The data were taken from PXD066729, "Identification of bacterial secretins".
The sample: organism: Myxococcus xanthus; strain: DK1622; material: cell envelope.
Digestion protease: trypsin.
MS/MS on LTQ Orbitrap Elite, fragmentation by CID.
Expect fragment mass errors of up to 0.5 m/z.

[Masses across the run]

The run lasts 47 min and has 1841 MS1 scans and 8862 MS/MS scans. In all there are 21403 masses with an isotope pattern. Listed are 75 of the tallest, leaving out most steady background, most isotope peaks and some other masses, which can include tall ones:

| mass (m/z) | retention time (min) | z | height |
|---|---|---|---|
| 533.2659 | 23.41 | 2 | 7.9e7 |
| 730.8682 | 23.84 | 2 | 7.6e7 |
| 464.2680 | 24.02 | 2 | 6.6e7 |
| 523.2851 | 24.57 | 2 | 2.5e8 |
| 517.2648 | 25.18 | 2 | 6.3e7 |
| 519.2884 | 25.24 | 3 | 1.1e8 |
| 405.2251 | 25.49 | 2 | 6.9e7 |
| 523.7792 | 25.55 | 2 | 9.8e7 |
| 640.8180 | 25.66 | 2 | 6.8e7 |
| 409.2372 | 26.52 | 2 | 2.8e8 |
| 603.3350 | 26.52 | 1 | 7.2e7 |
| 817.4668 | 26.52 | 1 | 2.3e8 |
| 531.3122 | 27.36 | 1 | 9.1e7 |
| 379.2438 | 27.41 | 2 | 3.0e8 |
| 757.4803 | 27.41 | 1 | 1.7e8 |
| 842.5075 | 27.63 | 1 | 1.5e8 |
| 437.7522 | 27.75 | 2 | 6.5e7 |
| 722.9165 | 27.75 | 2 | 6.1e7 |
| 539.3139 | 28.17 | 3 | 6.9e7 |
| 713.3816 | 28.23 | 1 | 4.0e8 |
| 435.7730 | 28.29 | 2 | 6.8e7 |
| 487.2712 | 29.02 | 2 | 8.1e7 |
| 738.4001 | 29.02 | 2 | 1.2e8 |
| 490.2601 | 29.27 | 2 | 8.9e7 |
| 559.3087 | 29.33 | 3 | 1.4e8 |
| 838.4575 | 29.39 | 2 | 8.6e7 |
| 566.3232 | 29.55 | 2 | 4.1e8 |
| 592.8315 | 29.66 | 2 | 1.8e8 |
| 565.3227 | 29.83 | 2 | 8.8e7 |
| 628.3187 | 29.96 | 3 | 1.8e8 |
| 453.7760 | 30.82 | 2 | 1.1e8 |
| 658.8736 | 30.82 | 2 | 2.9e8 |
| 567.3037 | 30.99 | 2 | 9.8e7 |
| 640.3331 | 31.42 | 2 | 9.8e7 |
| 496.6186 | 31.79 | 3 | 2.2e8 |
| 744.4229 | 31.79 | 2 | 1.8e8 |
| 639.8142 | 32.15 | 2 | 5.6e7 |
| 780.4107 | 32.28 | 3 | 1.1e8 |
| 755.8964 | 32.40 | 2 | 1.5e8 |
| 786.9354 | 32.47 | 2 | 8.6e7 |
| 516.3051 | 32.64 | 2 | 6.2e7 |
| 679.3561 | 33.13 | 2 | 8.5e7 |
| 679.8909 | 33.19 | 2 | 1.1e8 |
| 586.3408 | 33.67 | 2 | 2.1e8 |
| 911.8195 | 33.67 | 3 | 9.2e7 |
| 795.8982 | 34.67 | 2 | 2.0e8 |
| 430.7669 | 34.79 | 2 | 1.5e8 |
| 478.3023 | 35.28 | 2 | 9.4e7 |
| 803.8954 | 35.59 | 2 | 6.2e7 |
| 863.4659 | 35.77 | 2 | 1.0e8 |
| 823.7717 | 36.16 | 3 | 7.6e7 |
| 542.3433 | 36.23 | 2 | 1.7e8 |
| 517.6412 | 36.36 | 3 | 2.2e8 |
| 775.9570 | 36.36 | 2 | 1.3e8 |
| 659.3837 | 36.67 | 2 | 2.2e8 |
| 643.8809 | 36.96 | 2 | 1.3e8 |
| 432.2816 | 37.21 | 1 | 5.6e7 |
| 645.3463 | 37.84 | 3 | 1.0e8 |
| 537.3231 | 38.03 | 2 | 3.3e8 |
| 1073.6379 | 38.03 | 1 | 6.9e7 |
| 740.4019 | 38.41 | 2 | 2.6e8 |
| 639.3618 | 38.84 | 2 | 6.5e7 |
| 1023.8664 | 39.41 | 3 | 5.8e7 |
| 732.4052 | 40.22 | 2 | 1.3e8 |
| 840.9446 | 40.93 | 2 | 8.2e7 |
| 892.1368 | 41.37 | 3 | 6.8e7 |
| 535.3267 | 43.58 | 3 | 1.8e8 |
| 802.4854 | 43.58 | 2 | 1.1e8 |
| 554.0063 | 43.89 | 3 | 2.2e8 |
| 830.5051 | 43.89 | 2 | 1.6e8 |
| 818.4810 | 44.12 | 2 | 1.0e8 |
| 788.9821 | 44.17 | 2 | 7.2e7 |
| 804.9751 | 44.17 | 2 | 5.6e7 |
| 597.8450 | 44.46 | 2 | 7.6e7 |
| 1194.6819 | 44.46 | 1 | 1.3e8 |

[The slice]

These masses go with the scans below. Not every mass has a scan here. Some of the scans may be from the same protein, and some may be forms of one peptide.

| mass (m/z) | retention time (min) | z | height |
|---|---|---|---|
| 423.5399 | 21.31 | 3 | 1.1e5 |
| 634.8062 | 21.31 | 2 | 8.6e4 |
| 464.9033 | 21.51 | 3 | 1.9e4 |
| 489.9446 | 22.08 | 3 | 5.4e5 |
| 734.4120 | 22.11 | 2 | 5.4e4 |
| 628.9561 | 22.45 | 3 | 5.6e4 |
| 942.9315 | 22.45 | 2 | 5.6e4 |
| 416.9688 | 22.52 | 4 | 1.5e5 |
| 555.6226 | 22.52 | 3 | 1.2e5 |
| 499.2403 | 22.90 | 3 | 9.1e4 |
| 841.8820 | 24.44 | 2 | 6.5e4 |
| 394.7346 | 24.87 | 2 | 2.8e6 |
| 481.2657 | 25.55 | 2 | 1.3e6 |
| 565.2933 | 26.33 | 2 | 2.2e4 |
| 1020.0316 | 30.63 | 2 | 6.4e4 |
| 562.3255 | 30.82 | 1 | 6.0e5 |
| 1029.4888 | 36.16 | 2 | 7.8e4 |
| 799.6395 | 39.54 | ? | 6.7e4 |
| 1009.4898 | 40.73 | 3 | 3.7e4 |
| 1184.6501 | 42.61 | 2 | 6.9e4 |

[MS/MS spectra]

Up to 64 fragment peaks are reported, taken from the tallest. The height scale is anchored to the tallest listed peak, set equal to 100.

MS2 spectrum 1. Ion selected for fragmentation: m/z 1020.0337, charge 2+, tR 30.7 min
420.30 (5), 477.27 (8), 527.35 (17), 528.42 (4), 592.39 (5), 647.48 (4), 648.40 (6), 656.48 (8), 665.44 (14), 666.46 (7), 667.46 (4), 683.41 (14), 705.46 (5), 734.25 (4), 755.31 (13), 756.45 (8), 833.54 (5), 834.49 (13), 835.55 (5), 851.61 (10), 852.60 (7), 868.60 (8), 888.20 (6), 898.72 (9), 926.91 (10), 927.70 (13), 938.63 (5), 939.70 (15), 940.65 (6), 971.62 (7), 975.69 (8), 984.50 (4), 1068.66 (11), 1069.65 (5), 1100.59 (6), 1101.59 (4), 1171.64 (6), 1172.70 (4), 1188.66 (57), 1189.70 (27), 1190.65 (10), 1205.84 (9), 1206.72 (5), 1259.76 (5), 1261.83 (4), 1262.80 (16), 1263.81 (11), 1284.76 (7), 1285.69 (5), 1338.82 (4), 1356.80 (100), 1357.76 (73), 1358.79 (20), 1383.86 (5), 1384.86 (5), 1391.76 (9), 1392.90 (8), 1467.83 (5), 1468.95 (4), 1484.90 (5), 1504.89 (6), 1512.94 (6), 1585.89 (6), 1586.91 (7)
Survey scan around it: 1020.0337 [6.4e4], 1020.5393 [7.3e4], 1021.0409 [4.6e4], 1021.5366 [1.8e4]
Labelled peaks: y4 477.27, y5 +D 592.39, y6 +I 705.46, y11 1188.66, y12 +A 1259.76, y13 +P 1356.80, y14 +Q 1484.90, y15 +T 1585.89, y17++ +PI 898.72, b7 683.41, b9 +PA 851.61, b13 1205.84, y11-NH3 1171.64, y13-H2O 1338.82, y14-NH3 1467.83, b7-H2O 665.44, b9-H2O 833.54, a6 527.35, y7 or b9-NH3 834.49, y11-NH3 isotope 1172.70, y11 isotope 1189.70, b13 isotope 1206.72, y13 isotope 1357.76, y14-NH3 isotope 1468.95, y15 isotope 1586.91
Best match: VSGPITQPAPGTVEIDSQSR
Certainty: confident, 99%
Other candidates: -
From: Outer membrane protein beta-barrel domain-containing protein (MXAN_5491, Q1D139, Myxococcus xanthus)

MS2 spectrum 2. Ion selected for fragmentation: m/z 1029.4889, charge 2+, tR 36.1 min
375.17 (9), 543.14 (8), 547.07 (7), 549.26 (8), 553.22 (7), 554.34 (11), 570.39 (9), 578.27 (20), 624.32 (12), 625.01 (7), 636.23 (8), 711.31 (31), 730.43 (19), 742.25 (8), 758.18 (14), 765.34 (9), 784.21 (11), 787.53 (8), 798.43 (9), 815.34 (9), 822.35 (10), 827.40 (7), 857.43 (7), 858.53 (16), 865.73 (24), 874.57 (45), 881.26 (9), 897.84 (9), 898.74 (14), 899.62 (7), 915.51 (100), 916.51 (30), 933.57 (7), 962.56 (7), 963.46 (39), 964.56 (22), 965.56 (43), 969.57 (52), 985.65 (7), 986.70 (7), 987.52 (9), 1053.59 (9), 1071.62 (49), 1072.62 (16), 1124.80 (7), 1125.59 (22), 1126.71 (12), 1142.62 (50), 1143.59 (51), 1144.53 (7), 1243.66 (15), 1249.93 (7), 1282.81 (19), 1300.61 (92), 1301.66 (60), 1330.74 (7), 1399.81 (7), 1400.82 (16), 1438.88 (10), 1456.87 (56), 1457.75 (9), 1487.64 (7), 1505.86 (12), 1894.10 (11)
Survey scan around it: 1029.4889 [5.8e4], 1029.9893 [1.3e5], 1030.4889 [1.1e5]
Labelled peaks: y5 553.22, y6 +A 624.32, y7 +S 711.31, y8 +F 858.53, y9 +G 915.51, y11 +GV 1071.62, y12 +A 1142.62, y13 +T 1243.66, y14 +G 1300.61, y15 +V 1399.81, y16 +G 1456.87, y18++ +YQ 874.57, b7 815.34, b8 +T 916.51, b9 +A 987.52, b11 +GV 1143.59, b15 1505.86, y11-H2O 1053.59, b7-NH3 798.43, b9-H2O 969.57, b13-NH3 1330.74, b15-H2O 1487.64, a6 730.43, a7 787.53, b11-H2O or y12-NH3 1125.59, y11 isotope 1072.62, b11 isotope 1144.53, y14 isotope 1301.66, y16 isotope 1457.75
Best match: YFYQGVGTAGVGFSAGYGEK
Certainty: confident, 99%
Other candidates: -
From: Outer membrane protein beta-barrel domain-containing protein (MXAN_2562, Q1D992, Myxococcus xanthus)

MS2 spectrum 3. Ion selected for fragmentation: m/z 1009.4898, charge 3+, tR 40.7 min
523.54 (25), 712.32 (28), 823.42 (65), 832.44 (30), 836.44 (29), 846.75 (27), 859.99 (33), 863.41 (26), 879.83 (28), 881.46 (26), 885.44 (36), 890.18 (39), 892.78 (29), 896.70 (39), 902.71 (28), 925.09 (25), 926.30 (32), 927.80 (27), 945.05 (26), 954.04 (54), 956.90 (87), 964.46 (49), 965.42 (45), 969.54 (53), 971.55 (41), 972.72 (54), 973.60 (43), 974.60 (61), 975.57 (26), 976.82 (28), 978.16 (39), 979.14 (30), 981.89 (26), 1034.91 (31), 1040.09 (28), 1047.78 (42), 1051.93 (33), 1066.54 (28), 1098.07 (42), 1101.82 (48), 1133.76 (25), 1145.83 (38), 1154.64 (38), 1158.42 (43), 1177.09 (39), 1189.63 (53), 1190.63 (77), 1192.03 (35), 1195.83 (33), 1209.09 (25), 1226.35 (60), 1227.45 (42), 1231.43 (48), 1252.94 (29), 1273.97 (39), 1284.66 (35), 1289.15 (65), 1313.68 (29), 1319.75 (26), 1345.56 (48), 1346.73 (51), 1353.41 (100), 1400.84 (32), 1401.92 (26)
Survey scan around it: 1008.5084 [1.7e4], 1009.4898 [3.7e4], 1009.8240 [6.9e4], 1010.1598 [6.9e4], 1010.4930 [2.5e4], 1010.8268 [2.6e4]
Labelled peaks: -
Best match: not identified

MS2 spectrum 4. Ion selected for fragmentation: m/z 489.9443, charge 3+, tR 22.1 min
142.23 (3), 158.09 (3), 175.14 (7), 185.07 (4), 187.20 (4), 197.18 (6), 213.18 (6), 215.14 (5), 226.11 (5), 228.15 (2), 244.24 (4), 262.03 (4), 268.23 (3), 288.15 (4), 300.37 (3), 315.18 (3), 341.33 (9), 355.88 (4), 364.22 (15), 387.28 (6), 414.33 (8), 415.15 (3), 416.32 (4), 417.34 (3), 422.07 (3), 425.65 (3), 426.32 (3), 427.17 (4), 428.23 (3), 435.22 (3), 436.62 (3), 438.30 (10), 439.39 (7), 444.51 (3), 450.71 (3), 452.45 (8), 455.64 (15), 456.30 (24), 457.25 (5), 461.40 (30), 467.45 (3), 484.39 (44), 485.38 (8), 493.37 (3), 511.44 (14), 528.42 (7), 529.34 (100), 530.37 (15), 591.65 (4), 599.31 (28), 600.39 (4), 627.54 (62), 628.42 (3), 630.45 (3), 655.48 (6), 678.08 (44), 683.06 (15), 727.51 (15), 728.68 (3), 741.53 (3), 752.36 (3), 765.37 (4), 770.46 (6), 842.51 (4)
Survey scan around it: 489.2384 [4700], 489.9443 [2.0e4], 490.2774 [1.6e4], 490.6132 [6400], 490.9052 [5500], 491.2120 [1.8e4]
Labelled peaks: y1 +R 175.14, y2 +L 288.15, y3 +V 387.28, y4 +P 484.39, y5 +D 599.31, y6 +K 727.51, y6++ 364.22, y7 +D 842.51, y11++ 627.54, y12++ +T 678.08, y12+++ 452.45, b2 +IT 215.14, b4 +AK 414.33, b5 +D 529.34, b7 +PD 741.53, b8++ +K 435.22, y1-NH3 158.09, y8-H2O++ 461.40, b2-H2O 197.18, b3-H2O 268.23, a2 187.20, b4 isotope 415.15, y4 isotope 485.38, b5 isotope 530.37, y5 isotope 600.39, y6 isotope 728.68
Best match: ITAKDPDKDPVLR
Certainty: confident, 99%
Other candidates: -
From: Small ribosomal subunit protein uS4B (rpsD2, Q1CXF1, Myxococcus xanthus)

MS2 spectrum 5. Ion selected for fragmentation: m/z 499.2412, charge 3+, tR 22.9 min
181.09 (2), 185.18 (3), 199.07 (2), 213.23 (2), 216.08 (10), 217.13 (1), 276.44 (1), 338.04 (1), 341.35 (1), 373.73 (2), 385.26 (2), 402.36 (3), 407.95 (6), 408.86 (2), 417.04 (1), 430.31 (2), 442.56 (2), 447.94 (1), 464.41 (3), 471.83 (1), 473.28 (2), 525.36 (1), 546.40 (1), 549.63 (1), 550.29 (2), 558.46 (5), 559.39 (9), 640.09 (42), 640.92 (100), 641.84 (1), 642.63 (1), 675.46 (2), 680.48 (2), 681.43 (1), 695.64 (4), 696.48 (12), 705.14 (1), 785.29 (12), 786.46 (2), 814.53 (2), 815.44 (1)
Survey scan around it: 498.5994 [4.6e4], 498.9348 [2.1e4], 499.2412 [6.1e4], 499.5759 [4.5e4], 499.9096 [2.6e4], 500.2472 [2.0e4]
Labelled peaks: y6++ 373.73, y9++ +EQ[Deamidated]L 559.39, y10++ +Y 640.92, b2 +SQ 216.08, b7-H2O++ 402.36
Best match: SQYEQ[Deamidated]LAEQ[Deamidated]NRK
Certainty: likely, 65%
Other candidates: SQYEQ[Deamidated]LAEQN[Deamidated]RK, unlikely, 20%; SQ[Deamidated]YEQLAEQ[Deamidated]NRK, unlikely, 5%
From: Keratin, type I cytoskeletal 10 (KRT10, P13645, Homo sapiens) (or a close relative), a common contaminant

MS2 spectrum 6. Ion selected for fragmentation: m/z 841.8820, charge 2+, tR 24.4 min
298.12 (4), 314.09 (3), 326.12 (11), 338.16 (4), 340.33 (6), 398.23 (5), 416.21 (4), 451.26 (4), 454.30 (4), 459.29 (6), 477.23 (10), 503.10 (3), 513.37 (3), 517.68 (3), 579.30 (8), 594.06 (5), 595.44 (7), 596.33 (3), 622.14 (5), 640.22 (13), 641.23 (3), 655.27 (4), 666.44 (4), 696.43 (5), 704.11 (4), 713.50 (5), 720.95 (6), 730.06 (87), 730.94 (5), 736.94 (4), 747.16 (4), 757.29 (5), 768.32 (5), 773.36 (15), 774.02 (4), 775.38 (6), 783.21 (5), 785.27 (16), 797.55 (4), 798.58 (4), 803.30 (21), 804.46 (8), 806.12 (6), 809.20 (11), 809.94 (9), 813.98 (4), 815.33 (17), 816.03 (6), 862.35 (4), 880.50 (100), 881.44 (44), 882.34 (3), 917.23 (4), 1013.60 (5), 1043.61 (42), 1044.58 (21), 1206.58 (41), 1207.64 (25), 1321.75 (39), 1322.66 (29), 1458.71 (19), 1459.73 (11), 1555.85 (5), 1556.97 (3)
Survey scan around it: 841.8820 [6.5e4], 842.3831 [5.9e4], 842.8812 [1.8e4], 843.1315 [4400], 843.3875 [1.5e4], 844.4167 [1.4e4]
Labelled peaks: y2 +YR 338.16, y3 +I 451.26, y5 +GS 595.44, y6 +T 696.43, y8 +PS 880.50, y9 +Y 1043.61, y10 +Y 1206.58, y11 +D 1321.75, y12 +H 1458.71, y12++ 730.06, y13++ +S 773.36, b4 477.23, b5 +Y 640.22, b6 +Y 803.30, y8-H2O 862.35, b4-H2O 459.29, b5-H2O 622.14, b6-H2O 785.27, a6 775.38, y5 isotope 596.33, b5 isotope 641.23, b6 isotope 804.46, y8 isotope 881.44, y9 isotope 1044.58, y10 isotope 1207.64, y11 isotope 1322.66, y12 isotope 1459.73
Best match: HSHDYYPSTGSIYR
Certainty: confident, 99%
Other candidates: -
From: Lipoprotein (HNV28_19810, A0A7Y4MSJ5, Myxococcus xanthus)

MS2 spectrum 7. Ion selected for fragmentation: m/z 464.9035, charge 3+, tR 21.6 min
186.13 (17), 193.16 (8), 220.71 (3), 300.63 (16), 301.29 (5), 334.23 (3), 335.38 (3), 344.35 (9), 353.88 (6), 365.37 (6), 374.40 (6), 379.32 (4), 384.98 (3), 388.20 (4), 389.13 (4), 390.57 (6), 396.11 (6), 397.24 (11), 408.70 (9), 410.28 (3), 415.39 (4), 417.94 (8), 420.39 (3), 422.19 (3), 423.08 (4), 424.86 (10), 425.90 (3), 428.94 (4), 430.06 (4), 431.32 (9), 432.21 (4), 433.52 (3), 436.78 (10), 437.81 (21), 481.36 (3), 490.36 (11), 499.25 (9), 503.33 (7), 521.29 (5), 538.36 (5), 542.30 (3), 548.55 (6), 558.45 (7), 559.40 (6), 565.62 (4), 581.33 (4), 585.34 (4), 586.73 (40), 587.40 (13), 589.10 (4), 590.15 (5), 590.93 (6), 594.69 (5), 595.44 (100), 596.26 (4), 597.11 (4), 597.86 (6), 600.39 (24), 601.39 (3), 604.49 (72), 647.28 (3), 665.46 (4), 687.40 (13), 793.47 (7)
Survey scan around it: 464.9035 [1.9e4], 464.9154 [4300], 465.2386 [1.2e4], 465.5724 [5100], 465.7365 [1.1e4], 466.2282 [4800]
Labelled peaks: y4 503.33, y5 +P 600.39, y5++ 300.63, y6 +S 687.40, y6++ 344.35, y7++ +M[Oxidation] 417.94, y8++ +Y 499.25, y10++ +PL 604.49, b2 +GK 186.13, b7 793.47, b7++ 397.24, y8-H2O++ 490.36, y10-H2O++ 595.44, b4-NH3 379.32, b8-H2O++ 436.78, y5 isotope 601.39
Best match: GKPLYM[Oxidation]SPEQAR
Certainty: confident, 99%
Other candidates: -
From: Serine/threonine protein kinase (MXAN_6669, Q1CXT7, Myxococcus xanthus)

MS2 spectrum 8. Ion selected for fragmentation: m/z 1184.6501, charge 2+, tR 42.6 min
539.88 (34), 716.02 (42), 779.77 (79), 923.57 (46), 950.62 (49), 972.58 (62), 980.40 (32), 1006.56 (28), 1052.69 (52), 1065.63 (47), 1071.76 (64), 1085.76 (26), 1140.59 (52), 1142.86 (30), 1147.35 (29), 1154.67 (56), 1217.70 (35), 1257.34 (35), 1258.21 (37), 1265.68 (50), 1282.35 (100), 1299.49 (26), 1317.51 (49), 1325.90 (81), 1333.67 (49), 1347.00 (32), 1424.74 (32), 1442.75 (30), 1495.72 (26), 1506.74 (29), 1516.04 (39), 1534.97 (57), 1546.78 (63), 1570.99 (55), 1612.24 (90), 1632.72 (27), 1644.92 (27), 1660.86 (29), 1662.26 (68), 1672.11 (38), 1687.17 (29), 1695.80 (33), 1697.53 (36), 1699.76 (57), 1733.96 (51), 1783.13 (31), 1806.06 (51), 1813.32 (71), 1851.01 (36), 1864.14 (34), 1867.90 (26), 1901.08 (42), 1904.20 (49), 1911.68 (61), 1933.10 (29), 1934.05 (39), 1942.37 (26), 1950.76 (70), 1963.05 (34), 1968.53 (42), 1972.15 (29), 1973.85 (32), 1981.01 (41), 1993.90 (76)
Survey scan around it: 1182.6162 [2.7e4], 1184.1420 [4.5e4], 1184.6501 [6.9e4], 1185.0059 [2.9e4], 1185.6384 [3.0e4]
Labelled peaks: -
Best match: unassigned

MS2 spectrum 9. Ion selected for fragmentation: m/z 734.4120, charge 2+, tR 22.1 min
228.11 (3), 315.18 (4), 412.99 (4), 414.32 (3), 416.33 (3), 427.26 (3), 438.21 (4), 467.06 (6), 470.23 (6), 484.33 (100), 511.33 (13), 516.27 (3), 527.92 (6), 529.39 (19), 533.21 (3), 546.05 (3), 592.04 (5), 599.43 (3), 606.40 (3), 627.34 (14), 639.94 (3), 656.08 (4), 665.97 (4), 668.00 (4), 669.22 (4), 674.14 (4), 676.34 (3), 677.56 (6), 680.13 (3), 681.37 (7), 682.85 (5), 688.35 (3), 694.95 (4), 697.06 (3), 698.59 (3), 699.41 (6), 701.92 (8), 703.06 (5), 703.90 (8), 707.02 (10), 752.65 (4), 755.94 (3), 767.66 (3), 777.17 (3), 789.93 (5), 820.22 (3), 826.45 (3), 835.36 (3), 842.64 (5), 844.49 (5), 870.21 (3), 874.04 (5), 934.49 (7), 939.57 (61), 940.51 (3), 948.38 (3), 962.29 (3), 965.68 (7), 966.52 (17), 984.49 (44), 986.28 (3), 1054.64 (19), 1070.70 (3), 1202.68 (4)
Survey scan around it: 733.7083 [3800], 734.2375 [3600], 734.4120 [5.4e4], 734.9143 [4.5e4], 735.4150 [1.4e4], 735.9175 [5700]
Same neutral mass as scan 4, in a different charge state and at about the same time. Shared peaks include that scan's b4, b5, y4, y5, y7 and y11++.
Labelled peaks: y4 484.33, y5 +D 599.43, y7 +DK 842.64, y8 +P 939.57, y9 +D 1054.64, y11++ +AK 627.34, b4 414.32, b5 +D 529.39, b9 984.49, b5-H2O 511.33, b9-H2O 966.52, y8 isotope 940.51
Best match: ITAKDPDKDPVLR
Certainty: confident, 99%
Other candidates: -
From: Small ribosomal subunit protein uS4B (rpsD2, Q1CXF1, Myxococcus xanthus)

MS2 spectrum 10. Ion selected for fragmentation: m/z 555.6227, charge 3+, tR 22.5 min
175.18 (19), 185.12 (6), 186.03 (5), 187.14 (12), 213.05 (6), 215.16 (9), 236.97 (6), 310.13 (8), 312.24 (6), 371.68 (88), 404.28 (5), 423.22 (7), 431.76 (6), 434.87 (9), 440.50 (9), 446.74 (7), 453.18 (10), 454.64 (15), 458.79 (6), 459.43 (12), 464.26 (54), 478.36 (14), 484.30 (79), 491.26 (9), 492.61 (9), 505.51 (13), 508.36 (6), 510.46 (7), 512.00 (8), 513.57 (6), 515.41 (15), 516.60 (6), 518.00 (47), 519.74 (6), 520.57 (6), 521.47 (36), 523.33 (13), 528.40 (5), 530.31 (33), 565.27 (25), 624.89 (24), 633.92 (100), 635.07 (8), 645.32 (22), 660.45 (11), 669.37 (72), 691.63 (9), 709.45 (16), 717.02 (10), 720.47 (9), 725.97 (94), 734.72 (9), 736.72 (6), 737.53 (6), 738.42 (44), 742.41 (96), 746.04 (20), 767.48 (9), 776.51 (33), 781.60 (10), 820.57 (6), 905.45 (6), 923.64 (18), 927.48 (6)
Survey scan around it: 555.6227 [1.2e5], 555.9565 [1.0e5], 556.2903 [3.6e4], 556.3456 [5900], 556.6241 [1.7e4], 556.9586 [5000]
Labelled peaks: y1 +R 175.18, y2 +H 312.24, y3 +F 459.43, y4 +A 530.31, y5 +D 645.32, y6 +P 742.41, y6++ 371.68, y8 +GK 927.48, y8++ 464.26, y10++ +SD 565.27, y11++ +H 633.92, y12++ +A 669.37, y13++ +L 725.97, y13+++ 484.30, y14++ +T 776.51, y14+++ 518.00, b2 +LT 215.16, b7 738.42, b9 +GK 923.64, b14++ 746.04, y11-H2O++ 624.89, y12-H2O++ 660.45, y13-H2O++ 717.02, b9-H2O 905.45, a2 187.14, a5 508.36, y8+++ or b3-H2O 310.13, y14-H2O++ or a8 767.48
Best match: LTLAHSDGKPDAFHR
Certainty: confident, 99%
Other candidates: -
From: M18 family aminopeptidase (MXAN_2382, Q1D9S1, Myxococcus xanthus)

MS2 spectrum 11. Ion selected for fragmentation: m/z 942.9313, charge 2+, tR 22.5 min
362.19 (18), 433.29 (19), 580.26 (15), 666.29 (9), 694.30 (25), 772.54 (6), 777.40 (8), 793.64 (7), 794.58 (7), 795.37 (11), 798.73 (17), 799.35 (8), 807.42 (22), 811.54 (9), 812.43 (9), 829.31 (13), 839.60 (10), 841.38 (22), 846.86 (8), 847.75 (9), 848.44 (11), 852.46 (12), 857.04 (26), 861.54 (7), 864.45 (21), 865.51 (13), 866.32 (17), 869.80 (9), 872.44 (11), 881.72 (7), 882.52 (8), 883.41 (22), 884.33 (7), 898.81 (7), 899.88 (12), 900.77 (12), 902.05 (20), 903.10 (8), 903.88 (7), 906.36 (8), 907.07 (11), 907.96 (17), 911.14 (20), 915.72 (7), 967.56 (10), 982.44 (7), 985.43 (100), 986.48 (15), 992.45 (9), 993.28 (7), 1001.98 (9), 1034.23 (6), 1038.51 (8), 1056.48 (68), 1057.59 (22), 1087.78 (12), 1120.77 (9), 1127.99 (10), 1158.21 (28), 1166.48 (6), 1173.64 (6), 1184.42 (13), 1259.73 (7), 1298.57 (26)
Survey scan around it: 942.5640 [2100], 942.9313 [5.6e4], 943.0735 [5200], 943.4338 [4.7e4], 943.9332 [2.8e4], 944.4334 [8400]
Labelled peaks: y3 +NTK 362.19, y4 +A 433.29, y5 +F 580.26, y6 +N 694.30, y7 +M[Oxidation] 841.38, y9 +GS 985.43, y10 +A 1056.48, y11 +Q 1184.42, y12 +N 1298.57, y15++ +SNN 807.42, y16++ +V 857.04, b8 829.31, y10-H2O 1038.51, y11-H2O 1166.48, b9-H2O 882.52, b9-NH3 883.41, a9 872.44, b9-NH3 isotope 884.33, y9 isotope 986.48, y10 isotope 1057.59
Best match: ATVSNNNQAGSM[Oxidation]NFANTK
Certainty: confident, 99%
Other candidates: -
From: Catalase (katB, Q1D461, Myxococcus xanthus)

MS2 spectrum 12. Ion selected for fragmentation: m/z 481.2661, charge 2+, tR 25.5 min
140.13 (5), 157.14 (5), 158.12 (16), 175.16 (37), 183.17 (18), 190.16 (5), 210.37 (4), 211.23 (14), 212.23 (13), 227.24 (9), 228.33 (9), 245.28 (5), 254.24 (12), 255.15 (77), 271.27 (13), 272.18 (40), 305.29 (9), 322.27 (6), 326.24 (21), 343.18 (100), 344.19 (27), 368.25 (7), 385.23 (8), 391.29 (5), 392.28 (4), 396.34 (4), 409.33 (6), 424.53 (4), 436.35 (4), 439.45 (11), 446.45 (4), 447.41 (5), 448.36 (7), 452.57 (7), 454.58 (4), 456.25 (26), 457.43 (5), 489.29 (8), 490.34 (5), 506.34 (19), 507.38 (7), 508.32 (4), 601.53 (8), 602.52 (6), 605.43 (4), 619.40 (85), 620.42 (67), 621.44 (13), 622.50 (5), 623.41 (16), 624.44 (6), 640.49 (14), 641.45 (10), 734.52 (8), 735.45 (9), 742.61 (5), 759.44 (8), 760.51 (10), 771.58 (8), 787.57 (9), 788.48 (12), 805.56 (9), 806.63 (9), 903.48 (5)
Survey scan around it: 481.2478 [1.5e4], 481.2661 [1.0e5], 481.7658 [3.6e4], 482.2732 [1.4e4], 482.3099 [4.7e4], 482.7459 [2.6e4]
Labelled peaks: y1 +R 175.16, y2 +F 322.27, y3 +S 409.33, y4 +P 506.34, y5 +I 619.40, y6 +D 734.52, y7 +A 805.56, b3 +RAD 343.18, b4 +I 456.25, b6 +PS 640.49, y1-H2O 157.14, y1-NH3 158.12, y2-NH3 305.29, y3-H2O 391.29, y4-NH3 489.29, y7-NH3 788.48, b2-NH3 211.23, b3-NH3 326.24, b6-NH3 623.41, a7 759.44, b4 isotope 457.43, y4 isotope 507.38, b6-NH3 isotope 624.44
Best match: RADIPSFR
Certainty: confident, 99%
Other candidates: -
From: Small ribosomal subunit protein uS4B (rpsD2, Q1CXF1, Myxococcus xanthus)

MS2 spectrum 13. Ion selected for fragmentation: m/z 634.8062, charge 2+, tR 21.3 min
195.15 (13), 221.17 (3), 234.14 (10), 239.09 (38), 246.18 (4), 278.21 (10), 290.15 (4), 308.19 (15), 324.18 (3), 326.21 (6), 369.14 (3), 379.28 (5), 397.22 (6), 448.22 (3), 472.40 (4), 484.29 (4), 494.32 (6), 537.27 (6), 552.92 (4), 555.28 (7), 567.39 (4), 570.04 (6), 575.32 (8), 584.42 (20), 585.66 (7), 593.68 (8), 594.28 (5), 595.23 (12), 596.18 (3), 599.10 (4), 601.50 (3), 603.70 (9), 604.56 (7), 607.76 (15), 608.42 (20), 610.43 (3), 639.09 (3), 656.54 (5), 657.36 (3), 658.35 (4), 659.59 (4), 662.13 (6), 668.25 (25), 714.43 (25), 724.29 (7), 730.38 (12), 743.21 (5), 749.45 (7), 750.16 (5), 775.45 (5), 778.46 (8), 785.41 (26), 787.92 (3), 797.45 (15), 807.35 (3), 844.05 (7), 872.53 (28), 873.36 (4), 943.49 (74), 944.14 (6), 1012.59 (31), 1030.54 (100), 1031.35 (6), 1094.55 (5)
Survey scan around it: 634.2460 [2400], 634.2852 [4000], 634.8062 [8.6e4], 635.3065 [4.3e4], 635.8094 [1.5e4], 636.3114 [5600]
Labelled peaks: y4 494.32, y5 +Y 657.36, y6 +G 714.43, y7 +A 785.41, y8 +S 872.53, y9 +A 943.49, y9++ 472.40, y10 +S 1030.54, y11++ +H 584.42, b2 +TH 239.09, b3 +S 326.21, b4 +A 397.22, b5 +S 484.29, b6 +A 555.28, b6++ 278.21, b8 +GY 775.45, b11 +GYV 1094.55, y11-H2O++ 575.32, b2-H2O 221.17, b3-H2O 308.19, b4-H2O 379.28, b6-H2O 537.27, b7-H2O 594.28, a4 369.14, y8 isotope 873.36, y10 isotope 1031.35
Best match: THSASAGYGYVR
Certainty: confident, 99%
Other candidates: -
From: Lipoprotein (HNV28_19810, A0A7Y4MSJ5, Myxococcus xanthus)

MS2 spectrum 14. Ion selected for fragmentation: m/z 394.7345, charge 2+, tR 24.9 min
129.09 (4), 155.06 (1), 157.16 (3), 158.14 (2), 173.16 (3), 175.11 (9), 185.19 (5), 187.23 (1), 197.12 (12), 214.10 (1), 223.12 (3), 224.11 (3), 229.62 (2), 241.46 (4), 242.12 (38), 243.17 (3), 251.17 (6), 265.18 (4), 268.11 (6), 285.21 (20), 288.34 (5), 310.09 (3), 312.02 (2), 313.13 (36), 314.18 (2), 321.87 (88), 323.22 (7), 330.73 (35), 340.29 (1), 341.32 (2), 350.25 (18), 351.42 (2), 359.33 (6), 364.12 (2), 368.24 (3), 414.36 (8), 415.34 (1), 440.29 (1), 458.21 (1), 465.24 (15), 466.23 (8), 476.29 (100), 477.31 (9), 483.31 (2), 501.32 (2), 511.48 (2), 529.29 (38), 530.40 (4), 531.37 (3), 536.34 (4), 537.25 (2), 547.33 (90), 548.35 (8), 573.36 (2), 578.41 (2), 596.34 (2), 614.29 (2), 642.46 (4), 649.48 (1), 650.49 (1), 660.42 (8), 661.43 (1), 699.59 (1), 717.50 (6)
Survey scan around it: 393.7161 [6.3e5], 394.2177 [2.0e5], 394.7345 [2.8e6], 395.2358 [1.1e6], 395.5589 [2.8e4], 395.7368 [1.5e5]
Labelled peaks: y1 +R 175.11, y2 +I 288.34, y4 +TS 476.29, y5 +A 547.33, y6 +L 660.42, y6++ 330.73, y7 +G 717.50, y7++ 359.33, b2 +AG 129.09, b3 +L 242.12, b4 +A 313.13, b5 +T 414.36, b6 +S 501.32, y1-H2O 157.16, y6-H2O 642.46, y6-H2O++ 321.87, y7-H2O++ 350.25, a4 285.21, b5 isotope 415.34, y4 isotope 477.31, y5 isotope 548.35, y6 isotope 661.43
Best match: AGLATSIR
Certainty: confident, 99%
Other candidates: -
From: Small ribosomal subunit protein uS4B (rpsD2, Q1CXF1, Myxococcus xanthus)

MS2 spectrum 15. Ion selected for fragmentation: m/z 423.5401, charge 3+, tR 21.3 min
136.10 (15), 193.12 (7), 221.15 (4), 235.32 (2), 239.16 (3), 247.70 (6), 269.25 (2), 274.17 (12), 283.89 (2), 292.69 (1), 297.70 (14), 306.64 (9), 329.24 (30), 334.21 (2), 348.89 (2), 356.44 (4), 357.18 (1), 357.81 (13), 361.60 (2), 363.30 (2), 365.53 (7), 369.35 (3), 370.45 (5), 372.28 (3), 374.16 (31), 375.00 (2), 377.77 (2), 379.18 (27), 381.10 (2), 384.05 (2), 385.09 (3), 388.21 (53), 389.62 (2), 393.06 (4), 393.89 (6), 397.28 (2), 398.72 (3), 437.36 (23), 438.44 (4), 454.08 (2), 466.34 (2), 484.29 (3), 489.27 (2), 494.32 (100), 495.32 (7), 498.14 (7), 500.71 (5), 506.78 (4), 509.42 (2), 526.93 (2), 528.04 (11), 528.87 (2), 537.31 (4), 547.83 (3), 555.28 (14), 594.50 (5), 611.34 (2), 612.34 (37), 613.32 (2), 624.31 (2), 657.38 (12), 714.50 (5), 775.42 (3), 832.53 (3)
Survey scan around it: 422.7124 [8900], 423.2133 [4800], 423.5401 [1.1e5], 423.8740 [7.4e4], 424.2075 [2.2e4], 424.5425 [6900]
The same neutral mass as scan 13, in a different charge state and at about the same time. The peaks in common include scan 13's b2, b5, b6, b8, y4, y5 and y6.
Labelled peaks: y2 +VR 274.17, y3 +Y 437.36, y4 +G 494.32, y4++ 247.70, y5 +Y 657.38, y5++ 329.24, y6 +G 714.50, y6++ 357.81, b2 +TH 239.16, b5 +SAS 484.29, b6 +A 555.28, b7 +G 612.34, b7++ 306.64, b8 +Y 775.42, b8++ 388.21, b9 +G 832.53, b11++ +YV 547.83, b2-H2O 221.15, b5-H2O 466.34, b6-H2O 537.31, b7-H2O++ 297.70, b4-H2O or b8-H2O++ 379.18, Imm-Y 136.10, y3 isotope 438.44, y4 isotope 495.32, b7 isotope 613.32
Best match: THSASAGYGYVR
Certainty: confident, 99%
Other candidates: -
From: Lipoprotein (HNV28_19810, A0A7Y4MSJ5, Myxococcus xanthus)

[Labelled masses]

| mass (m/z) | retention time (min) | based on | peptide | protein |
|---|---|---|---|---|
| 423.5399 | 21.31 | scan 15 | THSASAGYGYVR | Lipoprotein (A0A7Y4MSJ5) |
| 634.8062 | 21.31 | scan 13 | THSASAGYGYVR | Lipoprotein (A0A7Y4MSJ5) |
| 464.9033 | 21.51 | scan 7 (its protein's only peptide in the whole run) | GKPLYM[Oxidation]SPEQAR | Serine/threonine protein kinase (Q1CXT7) (rests on one peptide) |
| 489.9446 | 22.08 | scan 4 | ITAKDPDKDPVLR | rpsD2 |
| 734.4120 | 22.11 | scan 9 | ITAKDPDKDPVLR | rpsD2 |
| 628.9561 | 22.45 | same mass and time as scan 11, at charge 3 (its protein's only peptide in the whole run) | ATVSNNNQAGSM[Oxidation]NFANTK | katB (rests on one peptide) |
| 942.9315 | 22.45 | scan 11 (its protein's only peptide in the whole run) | ATVSNNNQAGSM[Oxidation]NFANTK | katB (rests on one peptide) |
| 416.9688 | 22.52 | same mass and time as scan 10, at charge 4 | LTLAHSDGKPDAFHR | M18 family aminopeptidase (Q1D9S1) |
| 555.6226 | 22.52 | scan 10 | LTLAHSDGKPDAFHR | M18 family aminopeptidase (Q1D9S1) |
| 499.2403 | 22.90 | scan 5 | SQYEQ[Deamidated]LAEQ[Deamidated]NRK (site uncertain) | KRT10 of Homo sapiens (or a close relative), a contaminant |
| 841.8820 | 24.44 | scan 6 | HSHDYYPSTGSIYR | Lipoprotein (A0A7Y4MSJ5) |
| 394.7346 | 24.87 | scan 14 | AGLATSIR | rpsD2 |
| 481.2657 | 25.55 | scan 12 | RADIPSFR | rpsD2 |
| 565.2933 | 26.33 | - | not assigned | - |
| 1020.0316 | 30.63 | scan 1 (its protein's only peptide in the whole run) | VSGPITQPAPGTVEIDSQSR | Outer membrane protein beta-barrel domain-containing protein (Q1D139) (rests on one peptide) |
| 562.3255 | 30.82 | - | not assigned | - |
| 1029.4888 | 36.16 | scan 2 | YFYQGVGTAGVGFSAGYGEK | Outer membrane protein beta-barrel domain-containing protein (Q1D992) |
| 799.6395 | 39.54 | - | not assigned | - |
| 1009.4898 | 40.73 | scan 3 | not assigned | - |
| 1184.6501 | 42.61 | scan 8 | not assigned | - |

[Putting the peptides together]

- Scans 4, 9, 12 and 14: 3 peptides of Small ribosomal subunit protein uS4B (rpsD2, Q1CXF1, Myxococcus xanthus). These scans cover residues 22-34, 107-114 and 131-138 of its 210 residues.
- Scans 6, 13 and 15: 2 peptides of Lipoprotein (HNV28_19810, A0A7Y4MSJ5, Myxococcus xanthus). These scans cover residues 107-120 and 132-143 of its 329 residues.